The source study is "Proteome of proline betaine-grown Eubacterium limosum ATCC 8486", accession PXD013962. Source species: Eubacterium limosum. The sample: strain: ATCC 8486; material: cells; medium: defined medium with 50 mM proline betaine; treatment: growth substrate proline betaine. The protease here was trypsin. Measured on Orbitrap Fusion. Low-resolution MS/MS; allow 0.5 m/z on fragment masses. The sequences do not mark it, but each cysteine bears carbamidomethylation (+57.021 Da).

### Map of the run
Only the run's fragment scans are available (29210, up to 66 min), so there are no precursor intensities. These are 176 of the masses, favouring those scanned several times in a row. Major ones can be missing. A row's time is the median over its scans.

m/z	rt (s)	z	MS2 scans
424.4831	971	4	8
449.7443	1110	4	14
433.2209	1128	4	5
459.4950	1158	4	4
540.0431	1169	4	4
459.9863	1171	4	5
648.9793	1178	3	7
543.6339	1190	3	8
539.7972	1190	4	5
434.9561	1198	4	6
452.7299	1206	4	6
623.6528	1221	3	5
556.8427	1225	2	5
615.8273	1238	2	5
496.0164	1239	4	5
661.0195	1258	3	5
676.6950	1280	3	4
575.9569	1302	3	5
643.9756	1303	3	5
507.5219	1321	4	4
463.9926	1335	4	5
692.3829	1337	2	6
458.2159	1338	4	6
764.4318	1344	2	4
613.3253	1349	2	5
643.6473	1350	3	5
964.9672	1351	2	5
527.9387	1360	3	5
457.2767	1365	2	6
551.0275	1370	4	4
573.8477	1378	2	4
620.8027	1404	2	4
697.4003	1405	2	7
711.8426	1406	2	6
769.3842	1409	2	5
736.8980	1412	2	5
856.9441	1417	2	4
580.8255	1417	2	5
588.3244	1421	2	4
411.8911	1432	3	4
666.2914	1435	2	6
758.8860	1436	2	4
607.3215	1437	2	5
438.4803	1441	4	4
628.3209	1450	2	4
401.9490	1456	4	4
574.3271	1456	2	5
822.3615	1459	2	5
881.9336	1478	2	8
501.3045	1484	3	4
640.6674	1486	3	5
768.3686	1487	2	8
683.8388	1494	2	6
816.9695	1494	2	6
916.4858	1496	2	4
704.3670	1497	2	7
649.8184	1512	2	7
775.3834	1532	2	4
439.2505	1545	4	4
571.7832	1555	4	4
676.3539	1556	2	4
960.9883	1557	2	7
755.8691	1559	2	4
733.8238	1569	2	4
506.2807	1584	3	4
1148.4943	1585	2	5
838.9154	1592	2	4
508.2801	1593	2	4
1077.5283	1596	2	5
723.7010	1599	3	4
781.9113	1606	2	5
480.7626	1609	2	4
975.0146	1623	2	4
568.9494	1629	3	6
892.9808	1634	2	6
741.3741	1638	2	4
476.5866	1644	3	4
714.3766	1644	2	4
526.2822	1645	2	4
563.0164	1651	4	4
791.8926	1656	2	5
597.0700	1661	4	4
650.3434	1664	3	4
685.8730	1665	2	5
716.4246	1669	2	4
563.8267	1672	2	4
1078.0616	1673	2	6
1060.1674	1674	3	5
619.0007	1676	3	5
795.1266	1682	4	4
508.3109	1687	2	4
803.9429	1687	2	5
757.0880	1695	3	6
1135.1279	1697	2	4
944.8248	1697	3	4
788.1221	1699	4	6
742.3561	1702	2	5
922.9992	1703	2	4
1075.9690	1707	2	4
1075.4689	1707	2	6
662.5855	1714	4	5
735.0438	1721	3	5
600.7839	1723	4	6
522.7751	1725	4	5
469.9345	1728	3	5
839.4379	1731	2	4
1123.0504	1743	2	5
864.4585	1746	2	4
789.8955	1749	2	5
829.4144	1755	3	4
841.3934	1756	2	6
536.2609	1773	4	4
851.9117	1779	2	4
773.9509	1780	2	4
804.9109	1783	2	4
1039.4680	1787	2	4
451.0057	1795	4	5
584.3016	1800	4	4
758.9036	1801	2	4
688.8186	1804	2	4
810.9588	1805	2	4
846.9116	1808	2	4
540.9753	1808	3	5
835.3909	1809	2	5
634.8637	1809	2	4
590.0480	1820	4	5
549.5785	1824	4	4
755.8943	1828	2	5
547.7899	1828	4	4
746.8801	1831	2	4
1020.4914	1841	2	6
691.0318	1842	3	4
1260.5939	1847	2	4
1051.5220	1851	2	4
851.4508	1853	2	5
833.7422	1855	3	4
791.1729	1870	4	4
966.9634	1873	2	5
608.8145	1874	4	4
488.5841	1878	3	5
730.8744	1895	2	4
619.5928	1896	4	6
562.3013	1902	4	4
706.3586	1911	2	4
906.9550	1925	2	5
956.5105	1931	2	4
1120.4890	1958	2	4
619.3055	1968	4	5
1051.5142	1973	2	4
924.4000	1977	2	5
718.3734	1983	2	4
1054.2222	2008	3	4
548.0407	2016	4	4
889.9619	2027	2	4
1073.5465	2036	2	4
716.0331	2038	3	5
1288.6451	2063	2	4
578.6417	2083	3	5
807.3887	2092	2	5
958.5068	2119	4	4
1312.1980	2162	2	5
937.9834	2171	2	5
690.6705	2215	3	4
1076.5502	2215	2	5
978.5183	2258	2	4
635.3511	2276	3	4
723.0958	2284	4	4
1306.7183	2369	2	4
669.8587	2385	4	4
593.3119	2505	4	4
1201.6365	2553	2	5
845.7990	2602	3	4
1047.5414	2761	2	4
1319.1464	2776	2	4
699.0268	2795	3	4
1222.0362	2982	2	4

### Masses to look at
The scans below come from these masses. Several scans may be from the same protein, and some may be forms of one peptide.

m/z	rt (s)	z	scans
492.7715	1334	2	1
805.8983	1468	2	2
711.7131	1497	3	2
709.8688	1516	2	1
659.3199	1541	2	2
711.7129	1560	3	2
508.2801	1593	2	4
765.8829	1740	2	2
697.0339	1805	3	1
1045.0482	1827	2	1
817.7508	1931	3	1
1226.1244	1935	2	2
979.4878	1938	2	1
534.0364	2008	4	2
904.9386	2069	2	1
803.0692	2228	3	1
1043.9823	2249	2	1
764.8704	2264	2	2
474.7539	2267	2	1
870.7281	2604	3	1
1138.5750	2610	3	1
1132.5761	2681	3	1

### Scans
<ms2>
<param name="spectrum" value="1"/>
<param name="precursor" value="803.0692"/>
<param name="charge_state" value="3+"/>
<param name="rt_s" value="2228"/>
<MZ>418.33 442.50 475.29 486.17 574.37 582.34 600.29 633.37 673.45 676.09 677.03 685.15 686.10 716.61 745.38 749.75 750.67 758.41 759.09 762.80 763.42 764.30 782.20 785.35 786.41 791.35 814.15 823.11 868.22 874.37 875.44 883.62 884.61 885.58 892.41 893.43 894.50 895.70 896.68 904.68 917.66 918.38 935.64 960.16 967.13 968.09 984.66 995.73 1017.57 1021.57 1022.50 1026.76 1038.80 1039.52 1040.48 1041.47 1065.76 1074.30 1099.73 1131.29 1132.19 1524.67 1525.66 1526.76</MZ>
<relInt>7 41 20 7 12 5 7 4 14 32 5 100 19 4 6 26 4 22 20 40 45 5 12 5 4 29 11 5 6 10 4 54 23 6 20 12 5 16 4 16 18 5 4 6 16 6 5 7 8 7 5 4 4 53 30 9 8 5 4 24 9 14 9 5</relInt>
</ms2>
Peaks accounted for: y4 418.33 | y5 475.29 | y6 574.37 | y7 673.45 | y9 883.62 | y9++ 442.50 | y10 984.66 | y11 1099.73 | y14++ 685.15 | y15++ 758.41 | y16++ 823.11 | y17++ 904.68 | y19++ 1026.76 | b5 600.29 | b6 763.42 | b7 892.41 | b8 1039.52 | b13 1524.67 | b13++ 762.80 | b16++ 917.66 | b17++ 967.13 | b18++ 995.73 | y14-H2O++ 676.09 | y16-H2O++ 814.15 | y17-H2O++ 895.70 | y18-H2O++ 960.16 | y19-H2O++ 1017.57 | b5-H2O 582.34 | b6-H2O 745.38 | b7-H2O 874.37 | b8-H2O 1021.57 | b20-H2O++ 1065.76 | b21++ or y21-NH3++ 1131.29 | b6 13C 764.30 | b7-H2O 13C 875.44 | y9 13C 884.61 | b7 13C 893.43 | b8-H2O 13C 1022.50 | b8 13C 1040.48 | b13 13C 1525.66
Leading candidate: ELLDEYEFPGDDTPIVVGSALK
Assignment confidence: 99%
Source protein: Elongation factor Tu (tuf, A0AAC9QSY0)

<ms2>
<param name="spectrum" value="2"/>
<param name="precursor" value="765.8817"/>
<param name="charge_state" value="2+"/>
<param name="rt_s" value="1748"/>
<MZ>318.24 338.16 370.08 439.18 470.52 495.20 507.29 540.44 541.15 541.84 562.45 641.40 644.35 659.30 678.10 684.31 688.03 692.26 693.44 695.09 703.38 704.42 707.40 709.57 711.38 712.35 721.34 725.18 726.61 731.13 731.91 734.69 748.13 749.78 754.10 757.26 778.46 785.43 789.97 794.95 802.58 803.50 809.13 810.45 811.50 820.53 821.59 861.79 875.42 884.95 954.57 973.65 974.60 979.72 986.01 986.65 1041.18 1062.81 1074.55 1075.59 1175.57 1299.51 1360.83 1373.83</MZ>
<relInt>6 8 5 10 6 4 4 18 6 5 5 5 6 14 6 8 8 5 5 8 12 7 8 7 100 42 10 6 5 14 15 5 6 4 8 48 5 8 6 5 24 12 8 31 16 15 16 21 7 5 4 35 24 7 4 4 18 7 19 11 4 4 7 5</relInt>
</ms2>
Peaks accounted for: y2 338.16 | y5 711.38 | y6 810.45 | y7 973.65 | y8 1074.55 | y11 1360.83 | y12++ 709.57 | b7 721.34 | b8 820.53 | b5-H2O 439.18 | b6-H2O 540.44 | b7-H2O 703.38 | b8-H2O 802.58 | b11-H2O 1175.57 | precursor-H2O++ 757.26 | y5 13C 712.35 | b8-H2O 13C 803.50 | y6 13C 811.50 | y7 13C 974.60 | y8 13C 1075.59
Leading candidate: IGTNATYVPFEYR
Assignment confidence: 99%
Source protein: Basic amino acid ABC transporter substrate-binding protein (B2M23_17540, A0AAC9W4E4)

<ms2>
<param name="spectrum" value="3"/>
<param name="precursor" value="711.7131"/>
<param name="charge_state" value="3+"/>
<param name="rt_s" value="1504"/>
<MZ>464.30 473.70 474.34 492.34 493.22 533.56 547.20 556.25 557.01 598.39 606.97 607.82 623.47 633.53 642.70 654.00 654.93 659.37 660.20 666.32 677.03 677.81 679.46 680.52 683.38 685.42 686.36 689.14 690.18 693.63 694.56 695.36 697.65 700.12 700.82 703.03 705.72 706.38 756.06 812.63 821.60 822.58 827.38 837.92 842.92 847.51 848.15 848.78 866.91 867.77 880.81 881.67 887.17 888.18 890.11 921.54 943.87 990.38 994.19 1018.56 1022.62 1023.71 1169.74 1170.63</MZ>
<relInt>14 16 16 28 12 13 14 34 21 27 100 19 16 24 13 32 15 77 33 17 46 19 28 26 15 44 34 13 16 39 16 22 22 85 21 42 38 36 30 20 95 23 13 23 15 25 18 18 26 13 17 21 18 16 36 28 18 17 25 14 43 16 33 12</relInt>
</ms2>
Peaks accounted for: y5 623.47 | y8 921.54 | y9 1022.62 | y10 1169.74 | y11++ 654.00 | y14++ 821.60 | y15++ 890.11 | y17++ 990.38 | y18++ 1018.56 | b5 492.34 | b8 827.38 | b10++ 556.25 | b11++ 606.97 | b12++ 642.70 | b13++ 706.38 | b14++ 756.06 | b16++ 887.17 | b17++ 943.87 | b18++ 994.19 | b12-H2O++ 633.53 | precursor-H2O+++ 705.72 | b5 13C 493.22 | y9 13C 1023.71 | y10 13C 1170.63
Leading candidate: PGSIHPHTHFTAQVYVLTK
Assignment confidence: 99%
Source protein: Elongation factor Tu (tuf, A0AAC9QSY0)

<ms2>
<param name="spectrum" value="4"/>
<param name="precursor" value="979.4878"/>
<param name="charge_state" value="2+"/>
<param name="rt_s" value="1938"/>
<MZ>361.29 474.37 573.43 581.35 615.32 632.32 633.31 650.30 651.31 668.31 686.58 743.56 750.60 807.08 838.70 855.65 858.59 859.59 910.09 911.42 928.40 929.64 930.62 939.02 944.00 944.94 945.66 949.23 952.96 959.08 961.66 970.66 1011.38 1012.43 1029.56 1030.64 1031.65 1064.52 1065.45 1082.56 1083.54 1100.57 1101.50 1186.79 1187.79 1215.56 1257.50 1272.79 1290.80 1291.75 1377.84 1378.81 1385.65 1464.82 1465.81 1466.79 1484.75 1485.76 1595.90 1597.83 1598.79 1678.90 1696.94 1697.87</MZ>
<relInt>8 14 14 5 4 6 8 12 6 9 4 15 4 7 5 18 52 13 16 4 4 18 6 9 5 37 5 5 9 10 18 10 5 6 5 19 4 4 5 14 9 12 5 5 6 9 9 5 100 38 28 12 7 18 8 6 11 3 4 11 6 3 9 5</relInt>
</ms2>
Peaks accounted for: y3 361.29 | y4 474.37 | y5 573.43 | y6 686.58 | y7 743.56 | y8 858.59 | y9 929.64 | y10 1030.64 | y12 1290.80 | y13 1377.84 | y14 1464.82 | y15 1595.90 | y16++ 855.65 | b5 581.35 | b6 668.31 | b8 928.40 | b9 1029.56 | b10 1100.57 | b11 1215.56 | b13 1385.65 | b14 1484.75 | b15 1597.83 | b16 1696.94 | y12-H2O 1272.79 | b6-H2O 650.30 | b8-NH3 911.42 | b9-H2O 1011.38 | b9-NH3 1012.43 | b10-H2O 1082.56 | b16-H2O 1678.90 | precursor-H2O++ 970.66 | y8 13C 859.59 | y9 13C 930.62 | y10 13C 1031.65 | b10 13C 1101.50 | y12 13C 1291.75 | y13 13C 1378.81 | y14 13C 1465.81 | b14 13C 1485.76 | b15 13C 1598.79 | b16 13C 1697.87
Leading candidate: TFNMSSPYTAN[Deamidated]GIVIVSR
Assignment confidence: 99%
Source protein: Basic amino acid ABC transporter substrate-binding protein (B2M23_17540, A0AAC9W4E4)

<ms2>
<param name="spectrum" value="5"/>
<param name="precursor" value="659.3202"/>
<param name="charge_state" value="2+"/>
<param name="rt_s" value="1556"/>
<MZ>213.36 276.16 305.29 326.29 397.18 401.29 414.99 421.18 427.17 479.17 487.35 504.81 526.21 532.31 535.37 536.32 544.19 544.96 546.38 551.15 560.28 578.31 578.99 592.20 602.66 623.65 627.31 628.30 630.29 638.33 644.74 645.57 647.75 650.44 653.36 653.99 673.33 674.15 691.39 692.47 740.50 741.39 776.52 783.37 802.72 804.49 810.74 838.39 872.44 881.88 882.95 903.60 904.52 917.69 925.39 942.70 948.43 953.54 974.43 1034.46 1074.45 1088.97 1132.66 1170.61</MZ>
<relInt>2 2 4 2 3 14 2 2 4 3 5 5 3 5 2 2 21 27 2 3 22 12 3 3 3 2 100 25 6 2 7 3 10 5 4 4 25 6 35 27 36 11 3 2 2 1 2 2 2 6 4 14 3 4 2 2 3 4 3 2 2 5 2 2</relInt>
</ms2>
Peaks accounted for: y3 401.29 | y5 627.31 | y6 740.50 | y7 903.60 | b5 578.31 | b6 691.39 | y10-H2O 1170.61 | b4-H2O 397.18 | b5-H2O 560.28 | b6-H2O 673.33 | precursor-H2O++ 650.44 | y5 13C 628.30 | b6-H2O 13C 674.15 | y6 13C 741.39 | y7 13C 904.52
Leading candidate: EVDAYIPEPER
Assignment confidence: 99%
Source protein: Elongation factor Tu (tuf, A0AAC9QSY0)

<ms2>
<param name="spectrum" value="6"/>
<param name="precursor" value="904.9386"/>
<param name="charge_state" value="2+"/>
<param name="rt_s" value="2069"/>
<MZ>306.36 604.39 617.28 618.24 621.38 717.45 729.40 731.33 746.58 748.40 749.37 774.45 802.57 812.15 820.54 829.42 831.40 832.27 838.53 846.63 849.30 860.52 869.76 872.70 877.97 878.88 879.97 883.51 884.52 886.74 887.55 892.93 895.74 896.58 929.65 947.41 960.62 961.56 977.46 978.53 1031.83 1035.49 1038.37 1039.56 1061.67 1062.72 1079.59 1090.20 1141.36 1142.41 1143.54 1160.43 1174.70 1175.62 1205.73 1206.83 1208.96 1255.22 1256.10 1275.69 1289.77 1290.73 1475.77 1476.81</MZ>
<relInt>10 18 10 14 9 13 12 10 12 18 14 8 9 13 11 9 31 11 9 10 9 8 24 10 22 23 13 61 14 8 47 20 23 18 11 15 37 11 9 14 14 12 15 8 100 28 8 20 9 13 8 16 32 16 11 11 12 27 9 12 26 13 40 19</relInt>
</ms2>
Peaks accounted for: y5 604.39 | y6 717.45 | y8 960.62 | y9 1061.67 | y10 1174.70 | y11 1289.77 | y13 1475.77 | y14++ 812.15 | b6 748.40 | b7 849.30 | b8 978.53 | b10 1205.73 | b5-H2O 617.28 | y7 or b7-H2O 831.40 | y8 13C 961.56 | y9 13C 1062.72 | y10 13C 1175.62 | y11 13C 1290.73 | y13 13C 1476.81
Leading candidate: WFGEDITENINTELK
Assignment confidence: 99%
Source protein: Basic amino acid ABC transporter substrate-binding protein (B2M23_17540, A0AAC9W4E4)

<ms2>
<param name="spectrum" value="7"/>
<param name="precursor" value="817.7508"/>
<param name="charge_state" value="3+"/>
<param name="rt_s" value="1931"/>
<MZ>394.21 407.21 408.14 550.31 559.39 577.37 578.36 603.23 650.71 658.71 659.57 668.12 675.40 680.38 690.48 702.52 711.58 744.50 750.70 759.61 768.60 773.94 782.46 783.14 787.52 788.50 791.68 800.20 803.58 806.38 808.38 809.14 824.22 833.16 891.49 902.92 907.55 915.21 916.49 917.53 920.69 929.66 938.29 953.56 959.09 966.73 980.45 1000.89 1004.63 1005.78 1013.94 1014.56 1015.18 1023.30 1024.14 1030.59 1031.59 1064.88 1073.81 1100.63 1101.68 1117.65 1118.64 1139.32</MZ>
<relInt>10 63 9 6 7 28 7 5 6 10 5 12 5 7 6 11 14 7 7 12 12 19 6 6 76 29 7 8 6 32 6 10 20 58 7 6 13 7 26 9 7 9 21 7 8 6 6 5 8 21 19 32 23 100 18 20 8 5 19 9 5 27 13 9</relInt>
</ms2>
Peaks accounted for: y3 407.21 | y5 577.37 | y7 787.52 | y8 916.49 | y9 1030.59 | y10 1117.65 | b7 803.58 | b12++ 668.12 | b13++ 711.58 | b14++ 768.60 | b15++ 833.16 | b17++ 938.29 | b18++ 966.73 | b19++ 1023.30 | b20++ 1073.81 | b21++ 1139.32 | y10-NH3 1100.63 | b13-H2O++ 702.52 | b14-H2O++ 759.61 | y3 13C 408.14 | y5 13C 578.36 | y7 13C 788.50 | y8 13C 917.53 | y9 13C 1031.59 | y10-NH3 13C 1101.68 | y10 13C 1118.64
Leading candidate: KPDVYSITSETLSNEPIGITMR
Assignment confidence: 99%
Source protein: Basic amino acid ABC transporter substrate-binding protein (B2M23_17540, A0AAC9W4E4)

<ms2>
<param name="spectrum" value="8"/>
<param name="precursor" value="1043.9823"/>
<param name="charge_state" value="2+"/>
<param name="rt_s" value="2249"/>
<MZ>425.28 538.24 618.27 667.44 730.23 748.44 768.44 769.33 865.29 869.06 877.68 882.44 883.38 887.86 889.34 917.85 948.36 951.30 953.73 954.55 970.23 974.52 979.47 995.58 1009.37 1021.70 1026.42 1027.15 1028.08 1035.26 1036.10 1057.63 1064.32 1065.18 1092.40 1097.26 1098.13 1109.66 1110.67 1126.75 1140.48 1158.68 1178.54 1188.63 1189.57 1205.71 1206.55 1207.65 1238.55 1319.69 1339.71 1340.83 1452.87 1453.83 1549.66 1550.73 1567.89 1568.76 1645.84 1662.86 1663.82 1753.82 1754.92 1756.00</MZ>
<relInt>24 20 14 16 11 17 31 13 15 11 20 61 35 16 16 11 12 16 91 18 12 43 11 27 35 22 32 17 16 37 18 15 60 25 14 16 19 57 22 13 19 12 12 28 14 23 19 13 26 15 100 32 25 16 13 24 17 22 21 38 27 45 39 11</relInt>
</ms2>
Against scan 6, the neutral mass is about 278.09 Da heavier. The peaks in common include that scan's b6 and b10. Moved by the same mass: that scan's y5 to 882.44 (y7 here), y6 to 995.58 (y8 here), y8 to 1238.55 (y10 here), y9 to 1339.71 (y11 here), y10 to 1452.87 (y12 here).
Peaks accounted for: y3 425.28 | y4 538.24 | y5 667.44 | y6 768.44 | y7 882.44 | y8 995.58 | y9 1109.66 | y10 1238.55 | y11 1339.71 | y12 1452.87 | y13 1567.89 | y15 1753.82 | y15++ 877.68 | y16++ 951.30 | b6 748.44 | b9 1092.40 | b10 1205.71 | b11 1319.69 | b13 1549.66 | b14 1662.86 | b16++ 953.73 | b10-NH3 1188.63 | b14-NH3 1645.84 | precursor-H2O++ 1035.26 | y6 13C 769.33 | y7 13C 883.38 | y9 13C 1110.67 | b10-NH3 13C 1189.57 | b10 13C 1206.55 | y11 13C 1340.83 | y12 13C 1453.83 | b14 13C 1663.82 | y15 13C 1754.92
Leading candidate: WFGEDITENINTELKDY
Assignment confidence: 99%
Source protein: Basic amino acid ABC transporter substrate-binding protein (B2M23_17540, A0AAC9W4E4)

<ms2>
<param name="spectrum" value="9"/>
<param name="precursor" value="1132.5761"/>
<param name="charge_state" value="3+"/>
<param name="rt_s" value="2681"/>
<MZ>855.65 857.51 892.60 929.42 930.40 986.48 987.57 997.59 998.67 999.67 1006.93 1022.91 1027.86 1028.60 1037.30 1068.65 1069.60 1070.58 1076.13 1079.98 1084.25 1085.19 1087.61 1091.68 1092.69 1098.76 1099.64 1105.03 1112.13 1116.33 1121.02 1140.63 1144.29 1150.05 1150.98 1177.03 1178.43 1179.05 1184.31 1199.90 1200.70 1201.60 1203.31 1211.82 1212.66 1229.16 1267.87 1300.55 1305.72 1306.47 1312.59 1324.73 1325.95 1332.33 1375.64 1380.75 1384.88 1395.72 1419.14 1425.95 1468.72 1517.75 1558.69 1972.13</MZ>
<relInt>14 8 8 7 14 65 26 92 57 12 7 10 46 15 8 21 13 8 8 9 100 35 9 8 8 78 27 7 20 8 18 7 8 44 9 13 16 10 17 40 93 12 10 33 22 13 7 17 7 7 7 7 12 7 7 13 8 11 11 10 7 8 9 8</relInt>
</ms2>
Peaks accounted for: y9 997.59 | y10 1098.76 | y11 1211.82 | y12 1324.73 | y13 1425.95 | b8 855.65 | b11 1140.63 | b14 1468.72 | b17++ 929.42 | b21++ 1150.05 | b22++ 1199.90 | b19-H2O++ 1027.86 | b20-H2O++ 1084.25 | y9 13C 998.67 | y10 13C 1099.64 | y11 13C 1212.66
Leading candidate: LPEGVEMVMPGDNVEMEITLITPIAIEEGLR
Assignment confidence: 90%
Source protein: Elongation factor Tu (tuf, A0AAC9QSY0)

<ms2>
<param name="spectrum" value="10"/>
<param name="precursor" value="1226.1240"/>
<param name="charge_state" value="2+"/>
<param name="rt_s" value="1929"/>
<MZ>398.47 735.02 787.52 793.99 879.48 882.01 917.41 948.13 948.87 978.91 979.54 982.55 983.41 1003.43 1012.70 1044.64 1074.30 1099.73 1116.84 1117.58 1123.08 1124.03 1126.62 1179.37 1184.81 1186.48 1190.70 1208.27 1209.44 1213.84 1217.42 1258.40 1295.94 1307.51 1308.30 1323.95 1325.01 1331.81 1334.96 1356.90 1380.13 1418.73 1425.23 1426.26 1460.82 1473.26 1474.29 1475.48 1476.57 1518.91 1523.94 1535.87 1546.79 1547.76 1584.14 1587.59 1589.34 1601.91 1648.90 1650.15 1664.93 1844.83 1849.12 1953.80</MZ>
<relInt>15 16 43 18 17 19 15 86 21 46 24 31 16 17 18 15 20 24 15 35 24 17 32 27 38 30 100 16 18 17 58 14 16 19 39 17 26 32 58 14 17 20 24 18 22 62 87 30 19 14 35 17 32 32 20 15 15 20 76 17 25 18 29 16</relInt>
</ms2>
Peaks accounted for: y7 787.52 | y10 1117.58 | y12 1331.81 | y13 1460.82 | y15 1648.90 | y17 1849.12 | b12 1334.96 | b14 1535.87 | b15 1664.93 | y9-H2O 1012.70 | y10-H2O 1099.73 | b14-NH3 1518.91 | precursor-H2O++ 1217.42
Leading candidate: KPDVYSITSETLSNEPIGITMR
Assignment confidence: 90%
Source protein: Basic amino acid ABC transporter substrate-binding protein (B2M23_17540, A0AAC9W4E4)

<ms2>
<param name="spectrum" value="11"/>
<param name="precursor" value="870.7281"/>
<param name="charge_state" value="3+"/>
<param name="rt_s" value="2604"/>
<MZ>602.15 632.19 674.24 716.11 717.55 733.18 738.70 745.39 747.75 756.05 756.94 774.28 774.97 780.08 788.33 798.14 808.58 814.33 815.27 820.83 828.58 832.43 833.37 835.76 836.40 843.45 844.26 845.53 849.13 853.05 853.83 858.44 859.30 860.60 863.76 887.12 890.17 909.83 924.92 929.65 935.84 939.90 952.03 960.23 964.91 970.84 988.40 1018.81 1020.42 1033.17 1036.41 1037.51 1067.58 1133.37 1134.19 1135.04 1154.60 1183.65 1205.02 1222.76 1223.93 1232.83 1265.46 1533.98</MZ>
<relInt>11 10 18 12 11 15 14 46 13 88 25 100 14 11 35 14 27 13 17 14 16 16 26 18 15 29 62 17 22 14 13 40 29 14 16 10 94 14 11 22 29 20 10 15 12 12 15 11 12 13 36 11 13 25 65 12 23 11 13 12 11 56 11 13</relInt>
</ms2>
Peaks accounted for: y7 745.39 | y8 858.44 | y9 929.65 | y15++ 788.33 | y17++ 890.17 | y22++ 1183.65 | b5 602.15 | b6 733.18 | b9 1036.41 | b13++ 756.05 | b21++ 1154.60 | b23++ 1232.83 | b7-H2O 814.33 | b7-NH3 815.27 | b10-H2O 1133.37 | y6 or y13++ 674.24 | b15-H2O++ or b7 832.43 | b9 13C 1037.51
Leading candidate: DENNEMVGFDIDMGNAIAEELGVK
Assignment confidence: 90%
Source protein: Basic amino acid ABC transporter substrate-binding protein (B2M23_17540, A0AAC9W4E4)

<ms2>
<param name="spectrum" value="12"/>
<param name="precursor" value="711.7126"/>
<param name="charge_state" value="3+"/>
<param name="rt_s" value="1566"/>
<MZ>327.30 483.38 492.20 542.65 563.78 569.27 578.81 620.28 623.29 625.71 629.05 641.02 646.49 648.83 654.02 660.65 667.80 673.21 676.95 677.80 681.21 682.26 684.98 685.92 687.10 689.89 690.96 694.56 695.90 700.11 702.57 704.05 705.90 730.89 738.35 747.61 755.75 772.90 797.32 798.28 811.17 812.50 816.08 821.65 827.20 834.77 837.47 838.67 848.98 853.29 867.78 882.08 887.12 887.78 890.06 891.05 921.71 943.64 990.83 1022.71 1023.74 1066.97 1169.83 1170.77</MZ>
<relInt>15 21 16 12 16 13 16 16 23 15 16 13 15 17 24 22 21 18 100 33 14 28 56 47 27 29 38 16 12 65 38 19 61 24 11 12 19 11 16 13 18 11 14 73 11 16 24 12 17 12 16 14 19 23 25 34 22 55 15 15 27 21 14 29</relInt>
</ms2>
Same precursor as scan 3. Recurring here: scan 3's b17++, y5, y8, y9, y10, y11++, y14++ and y15++.
Peaks accounted for: y5 623.29 | y8 921.71 | y9 1022.71 | y10 1169.83 | y11++ 654.02 | y13++ 772.90 | y14++ 821.65 | y15++ 890.06 | y17+++ 660.65 | b5 492.20 | b15++ 837.47 | b16++ 887.12 | b17++ 943.64 | precursor-H2O+++ 705.90
Leading candidate: PGSIHPHTHFTAQVYVLTK
Assignment confidence: 99%
Source protein: Elongation factor Tu (tuf, A0AAC9QSY0)

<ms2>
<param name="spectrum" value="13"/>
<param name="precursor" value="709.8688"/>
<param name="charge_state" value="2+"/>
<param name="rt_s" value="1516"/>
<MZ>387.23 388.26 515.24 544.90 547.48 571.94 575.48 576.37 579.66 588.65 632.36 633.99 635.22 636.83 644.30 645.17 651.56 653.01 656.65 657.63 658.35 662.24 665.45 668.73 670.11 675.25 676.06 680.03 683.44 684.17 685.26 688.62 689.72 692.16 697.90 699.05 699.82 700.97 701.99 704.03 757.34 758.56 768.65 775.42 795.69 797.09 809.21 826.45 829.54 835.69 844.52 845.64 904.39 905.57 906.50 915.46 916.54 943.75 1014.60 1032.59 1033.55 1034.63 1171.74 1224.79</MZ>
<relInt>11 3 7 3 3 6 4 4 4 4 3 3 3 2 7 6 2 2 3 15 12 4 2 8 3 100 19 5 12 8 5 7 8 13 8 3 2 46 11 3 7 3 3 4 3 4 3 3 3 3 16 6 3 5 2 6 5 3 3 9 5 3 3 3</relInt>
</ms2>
Peaks accounted for: y4 515.24 | y5 644.30 | y7 844.52 | b5 575.48 | b7 775.42 | b8 904.39 | b9 1032.59 | y7-H2O 826.45 | y3 or b3-H2O 387.23 | precursor-H2O++ 700.97 | y7 13C 845.64 | b9 13C 1033.55
Leading candidate: YIQAVSLEQPDR
Assignment confidence: 99%
Source protein: Uroporphyrinogen decarboxylase (hemE_1, A0A6N3C6L4)

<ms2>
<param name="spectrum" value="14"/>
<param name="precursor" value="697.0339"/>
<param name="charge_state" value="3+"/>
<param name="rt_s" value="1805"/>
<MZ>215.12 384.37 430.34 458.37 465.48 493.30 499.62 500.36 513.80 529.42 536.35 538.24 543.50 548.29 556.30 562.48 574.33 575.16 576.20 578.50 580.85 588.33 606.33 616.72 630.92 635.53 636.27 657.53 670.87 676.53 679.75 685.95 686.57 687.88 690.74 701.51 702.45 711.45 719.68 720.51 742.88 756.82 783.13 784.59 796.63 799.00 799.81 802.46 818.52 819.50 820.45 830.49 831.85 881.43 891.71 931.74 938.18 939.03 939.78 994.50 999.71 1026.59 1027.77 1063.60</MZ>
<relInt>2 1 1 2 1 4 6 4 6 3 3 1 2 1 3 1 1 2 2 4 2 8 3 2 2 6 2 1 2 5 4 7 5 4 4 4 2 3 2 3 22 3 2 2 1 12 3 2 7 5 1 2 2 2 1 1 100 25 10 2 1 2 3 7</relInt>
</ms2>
Peaks accounted for: y9 1026.59 | y9++ 513.80 | y11++ 635.53 | y12++ 685.95 | y13++ 742.88 | y14++ 799.00 | y16++ 938.18 | b4 493.30 | b5 606.33 | b9 1063.60 | b5-H2O 588.33 | b7-H2O 802.46
Leading candidate: TIDYILTDKPVGQFYTSK
Assignment confidence: 99%
Source protein: Basic amino acid ABC transporter substrate-binding protein (B2M23_17540, A0AAC9W4E4)

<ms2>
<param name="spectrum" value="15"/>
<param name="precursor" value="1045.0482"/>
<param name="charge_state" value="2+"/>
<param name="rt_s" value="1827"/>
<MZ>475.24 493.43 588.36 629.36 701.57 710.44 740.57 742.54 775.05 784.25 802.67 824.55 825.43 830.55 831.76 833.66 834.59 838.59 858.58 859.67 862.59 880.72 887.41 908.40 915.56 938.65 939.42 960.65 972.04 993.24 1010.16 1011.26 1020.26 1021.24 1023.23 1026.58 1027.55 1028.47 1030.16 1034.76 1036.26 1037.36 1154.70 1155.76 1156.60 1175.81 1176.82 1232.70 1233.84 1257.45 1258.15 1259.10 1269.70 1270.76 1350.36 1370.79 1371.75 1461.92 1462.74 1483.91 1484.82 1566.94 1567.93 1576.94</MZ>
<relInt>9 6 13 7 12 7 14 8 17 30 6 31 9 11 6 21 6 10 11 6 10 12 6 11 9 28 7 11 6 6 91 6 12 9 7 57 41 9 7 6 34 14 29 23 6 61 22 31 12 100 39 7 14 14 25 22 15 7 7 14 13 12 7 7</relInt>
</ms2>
The same neutral mass as scan 14, at another charge and at about the same time. Shared peaks include scan 14's b4, y9 and y13++.
Peaks accounted for: y7 830.55 | y9 1026.58 | y10 1154.70 | y11 1269.70 | y12 1370.79 | y13 1483.91 | y13++ 742.54 | y15++ 880.72 | b4 493.43 | b17++ 972.04 | b4-H2O 475.24 | b5-H2O 588.36 | b6-H2O 701.57 | precursor-H2O++ 1036.26 | y9 13C 1027.55 | y10 13C 1155.76 | y12 13C 1371.75 | y13 13C 1484.82
Leading candidate: TIDYILTDKPVGQFYTSK
Assignment confidence: 99%
Source protein: Basic amino acid ABC transporter substrate-binding protein (B2M23_17540, A0AAC9W4E4)

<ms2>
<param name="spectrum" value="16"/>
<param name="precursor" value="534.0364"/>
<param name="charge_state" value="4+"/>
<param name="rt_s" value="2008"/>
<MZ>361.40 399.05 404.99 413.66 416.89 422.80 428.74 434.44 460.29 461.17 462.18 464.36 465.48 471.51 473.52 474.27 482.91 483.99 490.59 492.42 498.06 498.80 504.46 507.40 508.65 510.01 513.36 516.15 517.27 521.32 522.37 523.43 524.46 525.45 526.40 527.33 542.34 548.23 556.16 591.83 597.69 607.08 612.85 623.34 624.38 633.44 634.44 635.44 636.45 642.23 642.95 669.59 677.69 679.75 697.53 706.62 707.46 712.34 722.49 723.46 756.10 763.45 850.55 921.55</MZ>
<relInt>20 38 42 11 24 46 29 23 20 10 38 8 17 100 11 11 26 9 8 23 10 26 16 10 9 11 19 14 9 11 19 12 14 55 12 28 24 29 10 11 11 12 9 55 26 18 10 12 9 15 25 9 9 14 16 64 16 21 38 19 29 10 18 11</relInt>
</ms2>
The same neutral mass as scan 12, in a different charge state, but 7 min later. Shared peaks include scan 12's b5, y5 and y8.
Peaks accounted for: y3 361.40 | y4 460.29 | y5 623.34 | y6 722.49 | y7 850.55 | y8 921.55 | b5 492.42 | b9++ 482.91 | b11++ 607.08 | b11+++ 404.99 | b13++ 706.62 | b13+++ 471.51 | b14++ 756.10 | y5 13C 624.38 | y6 13C 723.46
Leading candidate: PGSIHPHTHFTAQVYVLTK
Assignment confidence: 99%
Source protein: Elongation factor Tu (tuf, A0AAC9QSY0)

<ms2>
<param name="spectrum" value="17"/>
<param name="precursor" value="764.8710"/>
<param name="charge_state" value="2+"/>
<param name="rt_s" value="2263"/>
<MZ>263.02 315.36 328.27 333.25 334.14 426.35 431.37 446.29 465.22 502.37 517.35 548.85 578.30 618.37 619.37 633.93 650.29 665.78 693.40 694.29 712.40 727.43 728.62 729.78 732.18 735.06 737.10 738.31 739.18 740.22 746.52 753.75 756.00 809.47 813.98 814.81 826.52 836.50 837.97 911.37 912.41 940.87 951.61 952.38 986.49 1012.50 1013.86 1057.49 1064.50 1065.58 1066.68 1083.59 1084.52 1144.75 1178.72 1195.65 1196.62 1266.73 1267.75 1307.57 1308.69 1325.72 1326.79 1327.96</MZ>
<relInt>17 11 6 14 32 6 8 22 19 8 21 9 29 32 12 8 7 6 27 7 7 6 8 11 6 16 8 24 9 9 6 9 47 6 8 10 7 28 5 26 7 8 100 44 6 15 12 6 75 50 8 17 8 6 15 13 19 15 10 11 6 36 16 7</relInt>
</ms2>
Peaks accounted for: y3 333.25 | y4 446.29 | y5 517.35 | y6 618.37 | y8 836.50 | y9 951.61 | y10 1064.50 | y11 1195.65 | y12 1266.73 | y12++ 633.93 | b2 263.02 | b3 334.14 | b4 465.22 | b5 578.30 | b6 693.40 | b8 911.37 | b9 1012.50 | b10 1083.59 | b11 1196.62 | b12 1325.72 | b12-H2O 1307.57 | precursor-H2O++ 756.00 | y6 13C 619.37 | b6 13C 694.29 | b8 13C 912.41 | y10 13C 1065.58 | b10 13C 1084.52 | y12 13C 1267.75 | b12-H2O 13C 1308.69 | b12 13C 1326.79
Leading candidate: FDAMLDAFTALEGK
Assignment confidence: 99%
Source protein: Basic amino acid ABC transporter substrate-binding protein (B2M23_17540, A0AAC9W4E4)

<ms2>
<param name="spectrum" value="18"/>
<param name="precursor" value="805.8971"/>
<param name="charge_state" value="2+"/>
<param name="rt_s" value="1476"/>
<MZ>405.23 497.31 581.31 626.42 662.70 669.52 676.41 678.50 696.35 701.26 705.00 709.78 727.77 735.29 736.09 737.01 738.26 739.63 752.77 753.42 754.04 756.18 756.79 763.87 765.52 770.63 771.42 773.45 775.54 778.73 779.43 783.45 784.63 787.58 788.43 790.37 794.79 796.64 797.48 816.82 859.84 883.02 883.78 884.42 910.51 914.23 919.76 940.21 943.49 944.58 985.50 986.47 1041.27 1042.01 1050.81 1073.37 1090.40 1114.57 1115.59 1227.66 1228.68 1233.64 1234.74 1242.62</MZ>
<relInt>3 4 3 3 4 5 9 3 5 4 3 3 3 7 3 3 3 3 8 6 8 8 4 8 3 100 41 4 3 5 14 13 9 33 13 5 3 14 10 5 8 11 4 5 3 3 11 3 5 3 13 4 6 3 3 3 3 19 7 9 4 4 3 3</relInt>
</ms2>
Peaks accounted for: y5 581.31 | y6 696.35 | y7 783.45 | y8 884.42 | y9 985.50 | y10 1114.57 | y11 1227.66 | b5 497.31 | b6 626.42 | y7 13C 784.63 | y9 13C 986.47 | y10 13C 1115.59 | y11 13C 1228.68
Leading candidate: VGVQIETTSDYAAEK
Assignment confidence: 99%
Source protein: Basic amino acid ABC transporter substrate-binding protein (B2M23_17540, A0AAC9W4E4)

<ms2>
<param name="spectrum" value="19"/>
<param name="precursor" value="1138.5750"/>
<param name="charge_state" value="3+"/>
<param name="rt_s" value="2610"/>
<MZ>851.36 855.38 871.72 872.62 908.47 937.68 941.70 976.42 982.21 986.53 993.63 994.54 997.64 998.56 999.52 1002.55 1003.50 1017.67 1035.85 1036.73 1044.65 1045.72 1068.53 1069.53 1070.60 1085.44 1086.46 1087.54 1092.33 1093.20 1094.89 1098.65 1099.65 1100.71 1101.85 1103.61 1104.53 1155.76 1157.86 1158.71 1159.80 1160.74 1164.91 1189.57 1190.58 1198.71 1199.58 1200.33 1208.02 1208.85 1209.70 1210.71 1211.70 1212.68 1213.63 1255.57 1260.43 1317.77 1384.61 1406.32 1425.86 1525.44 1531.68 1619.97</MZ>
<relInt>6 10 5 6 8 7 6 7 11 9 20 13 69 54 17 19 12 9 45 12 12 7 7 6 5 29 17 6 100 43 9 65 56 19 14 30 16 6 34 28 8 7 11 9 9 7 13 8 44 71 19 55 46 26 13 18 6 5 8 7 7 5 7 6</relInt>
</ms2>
Peaks accounted for: y9 997.64 | y10 1098.65 | y13 1425.86 | b8 855.38 | b9 986.53 | b12 1255.57 | b17++ 937.68 | b19++ 1044.65 | b21++ 1157.86 | b22++ 1208.02 | b20-H2O++ 1092.33 | b28-H2O++ 1525.44 | y9 13C 998.56 | y10 13C 1099.65
Leading candidate: LPEGVEMVMPGDNVEM[Oxidation]EITLITPIAIEEGLR isolated at M+2
Assignment confidence: 80%
Source protein: Elongation factor Tu (tuf, A0AAC9QSY0), if the peptide is right

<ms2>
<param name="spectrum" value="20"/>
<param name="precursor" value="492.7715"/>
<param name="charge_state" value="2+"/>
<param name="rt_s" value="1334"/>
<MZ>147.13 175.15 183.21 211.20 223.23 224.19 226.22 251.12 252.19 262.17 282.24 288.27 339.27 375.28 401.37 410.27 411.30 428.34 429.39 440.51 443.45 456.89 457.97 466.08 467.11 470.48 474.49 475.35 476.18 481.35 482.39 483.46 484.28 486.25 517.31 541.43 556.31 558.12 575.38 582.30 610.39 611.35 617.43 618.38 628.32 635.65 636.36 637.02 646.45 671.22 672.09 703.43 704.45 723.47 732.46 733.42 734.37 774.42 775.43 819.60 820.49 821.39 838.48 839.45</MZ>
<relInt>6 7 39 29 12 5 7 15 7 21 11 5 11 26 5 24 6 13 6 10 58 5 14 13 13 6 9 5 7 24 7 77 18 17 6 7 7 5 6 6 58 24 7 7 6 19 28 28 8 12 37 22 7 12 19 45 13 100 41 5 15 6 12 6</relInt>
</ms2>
Peaks accounted for: no assignments
Leading candidate: not identified

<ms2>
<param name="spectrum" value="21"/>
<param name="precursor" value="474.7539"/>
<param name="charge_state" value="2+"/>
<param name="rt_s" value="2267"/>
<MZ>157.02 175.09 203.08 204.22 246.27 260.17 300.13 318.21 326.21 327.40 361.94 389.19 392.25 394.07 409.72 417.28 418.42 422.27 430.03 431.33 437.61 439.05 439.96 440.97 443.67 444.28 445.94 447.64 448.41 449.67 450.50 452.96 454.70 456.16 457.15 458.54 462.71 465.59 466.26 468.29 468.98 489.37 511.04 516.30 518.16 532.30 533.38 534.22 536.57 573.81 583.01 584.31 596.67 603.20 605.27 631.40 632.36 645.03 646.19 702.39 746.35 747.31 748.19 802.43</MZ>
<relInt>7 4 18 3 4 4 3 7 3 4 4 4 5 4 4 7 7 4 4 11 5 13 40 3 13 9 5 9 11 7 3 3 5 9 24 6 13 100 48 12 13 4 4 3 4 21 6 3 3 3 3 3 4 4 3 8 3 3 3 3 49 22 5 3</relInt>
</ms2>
Peaks accounted for: y2 260.17 | y4 431.33 | y5 532.30 | y6 631.40 | y7 746.35 | b2 203.08 | b3 318.21 | b4 417.28 | b5 518.16 | b8 802.43 | b3-H2O 300.13 | a2 175.09 | precursor-H2O++ 465.59 | y5 13C 533.38 | y6 13C 632.36 | y7 13C 747.31
Leading candidate: TTDVTGNIK
Assignment confidence: 99%
Source protein: Elongation factor Tu (tuf, A0AAC9QSY0)

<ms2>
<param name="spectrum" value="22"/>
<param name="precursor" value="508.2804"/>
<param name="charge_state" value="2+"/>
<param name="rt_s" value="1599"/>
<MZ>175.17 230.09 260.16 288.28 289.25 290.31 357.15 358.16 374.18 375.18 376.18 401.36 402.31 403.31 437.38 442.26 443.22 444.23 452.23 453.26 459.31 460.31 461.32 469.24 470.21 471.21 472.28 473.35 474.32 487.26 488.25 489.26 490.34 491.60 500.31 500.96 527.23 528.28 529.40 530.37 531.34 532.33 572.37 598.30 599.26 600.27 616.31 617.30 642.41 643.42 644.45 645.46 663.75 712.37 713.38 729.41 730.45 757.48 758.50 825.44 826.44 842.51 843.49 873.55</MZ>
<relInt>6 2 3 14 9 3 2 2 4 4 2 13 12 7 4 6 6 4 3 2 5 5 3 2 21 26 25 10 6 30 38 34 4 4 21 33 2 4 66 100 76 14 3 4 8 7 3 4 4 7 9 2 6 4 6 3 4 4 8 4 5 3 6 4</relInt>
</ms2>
Peaks accounted for: y1 175.17 | y2 288.28 | y3 401.36 | y5 529.40 | y6 642.41 | b3 260.16 | b4 374.18 | b5 487.26 | b4-NH3 357.15 | b5-H2O 469.24 | b5-NH3 470.21 | b6-NH3 527.23 | b7-NH3 598.30 | a5 459.31
Leading candidate: SGDNIGALLR
Assignment confidence: 99%
Source protein: Elongation factor Tu (tuf, A0AAC9QSY0)

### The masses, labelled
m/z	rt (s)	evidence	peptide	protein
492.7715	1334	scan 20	unknown	-
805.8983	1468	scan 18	VGVQIETTSDYAAEK	Basic amino acid ABC transporter substrate-binding protein (A0AAC9W4E4)
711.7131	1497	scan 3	PGSIHPHTHFTAQVYVLTK	tuf
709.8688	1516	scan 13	YIQAVSLEQPDR	Uroporphyrinogen decarboxylase (A0A6N3C6L4)
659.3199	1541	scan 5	EVDAYIPEPER	tuf
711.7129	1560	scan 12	PGSIHPHTHFTAQVYVLTK	tuf
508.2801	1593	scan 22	SGDNIGALLR	tuf
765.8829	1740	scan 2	IGTNATYVPFEYR	Basic amino acid ABC transporter substrate-binding protein (A0AAC9W4E4)
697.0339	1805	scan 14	TIDYILTDKPVGQFYTSK	Basic amino acid ABC transporter substrate-binding protein (A0AAC9W4E4)
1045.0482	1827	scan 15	TIDYILTDKPVGQFYTSK	Basic amino acid ABC transporter substrate-binding protein (A0AAC9W4E4)
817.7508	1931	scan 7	KPDVYSITSETLSNEPIGITMR	Basic amino acid ABC transporter substrate-binding protein (A0AAC9W4E4)
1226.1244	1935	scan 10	KPDVYSITSETLSNEPIGITMR	Basic amino acid ABC transporter substrate-binding protein (A0AAC9W4E4)
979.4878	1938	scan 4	TFNMSSPYTAN[Deamidated]GIVIVSR	Basic amino acid ABC transporter substrate-binding protein (A0AAC9W4E4)
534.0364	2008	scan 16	PGSIHPHTHFTAQVYVLTK	tuf
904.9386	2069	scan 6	WFGEDITENINTELK	Basic amino acid ABC transporter substrate-binding protein (A0AAC9W4E4)
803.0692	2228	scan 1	ELLDEYEFPGDDTPIVVGSALK	tuf
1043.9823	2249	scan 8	WFGEDITENINTELKDY	Basic amino acid ABC transporter substrate-binding protein (A0AAC9W4E4)
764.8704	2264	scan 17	FDAMLDAFTALEGK	Basic amino acid ABC transporter substrate-binding protein (A0AAC9W4E4)
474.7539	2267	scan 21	TTDVTGNIK	tuf
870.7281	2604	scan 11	DENNEMVGFDIDMGNAIAEELGVK	Basic amino acid ABC transporter substrate-binding protein (A0AAC9W4E4)
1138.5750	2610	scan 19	LPEGVEMVMPGDNVEM[Oxidation]EITLITPIAIEEGLR isolated at M+2 (uncertain)	tuf, if the peptide is right
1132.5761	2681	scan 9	LPEGVEMVMPGDNVEMEITLITPIAIEEGLR	tuf

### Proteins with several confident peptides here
- Scans 1, 3, 5, 9, 12, 16, 21 and 22: 6 peptides of Elongation factor Tu (tuf, A0AAC9QSY0). These scans cover residues 157-178, 197-207, 273-282, 298-316 and 337-376 of its 397 residues. Scan 19 may belong here too.
- Scans 2, 4, 6, 7, 8, 10, 11, 14, 15, 17 and 18: 9 peptides of Basic amino acid ABC transporter substrate-binding protein (B2M23_17540, A0AAC9W4E4). These scans cover residues 41-77, 113-130, 147-161, 174-227 and 257-273 of its 273 residues.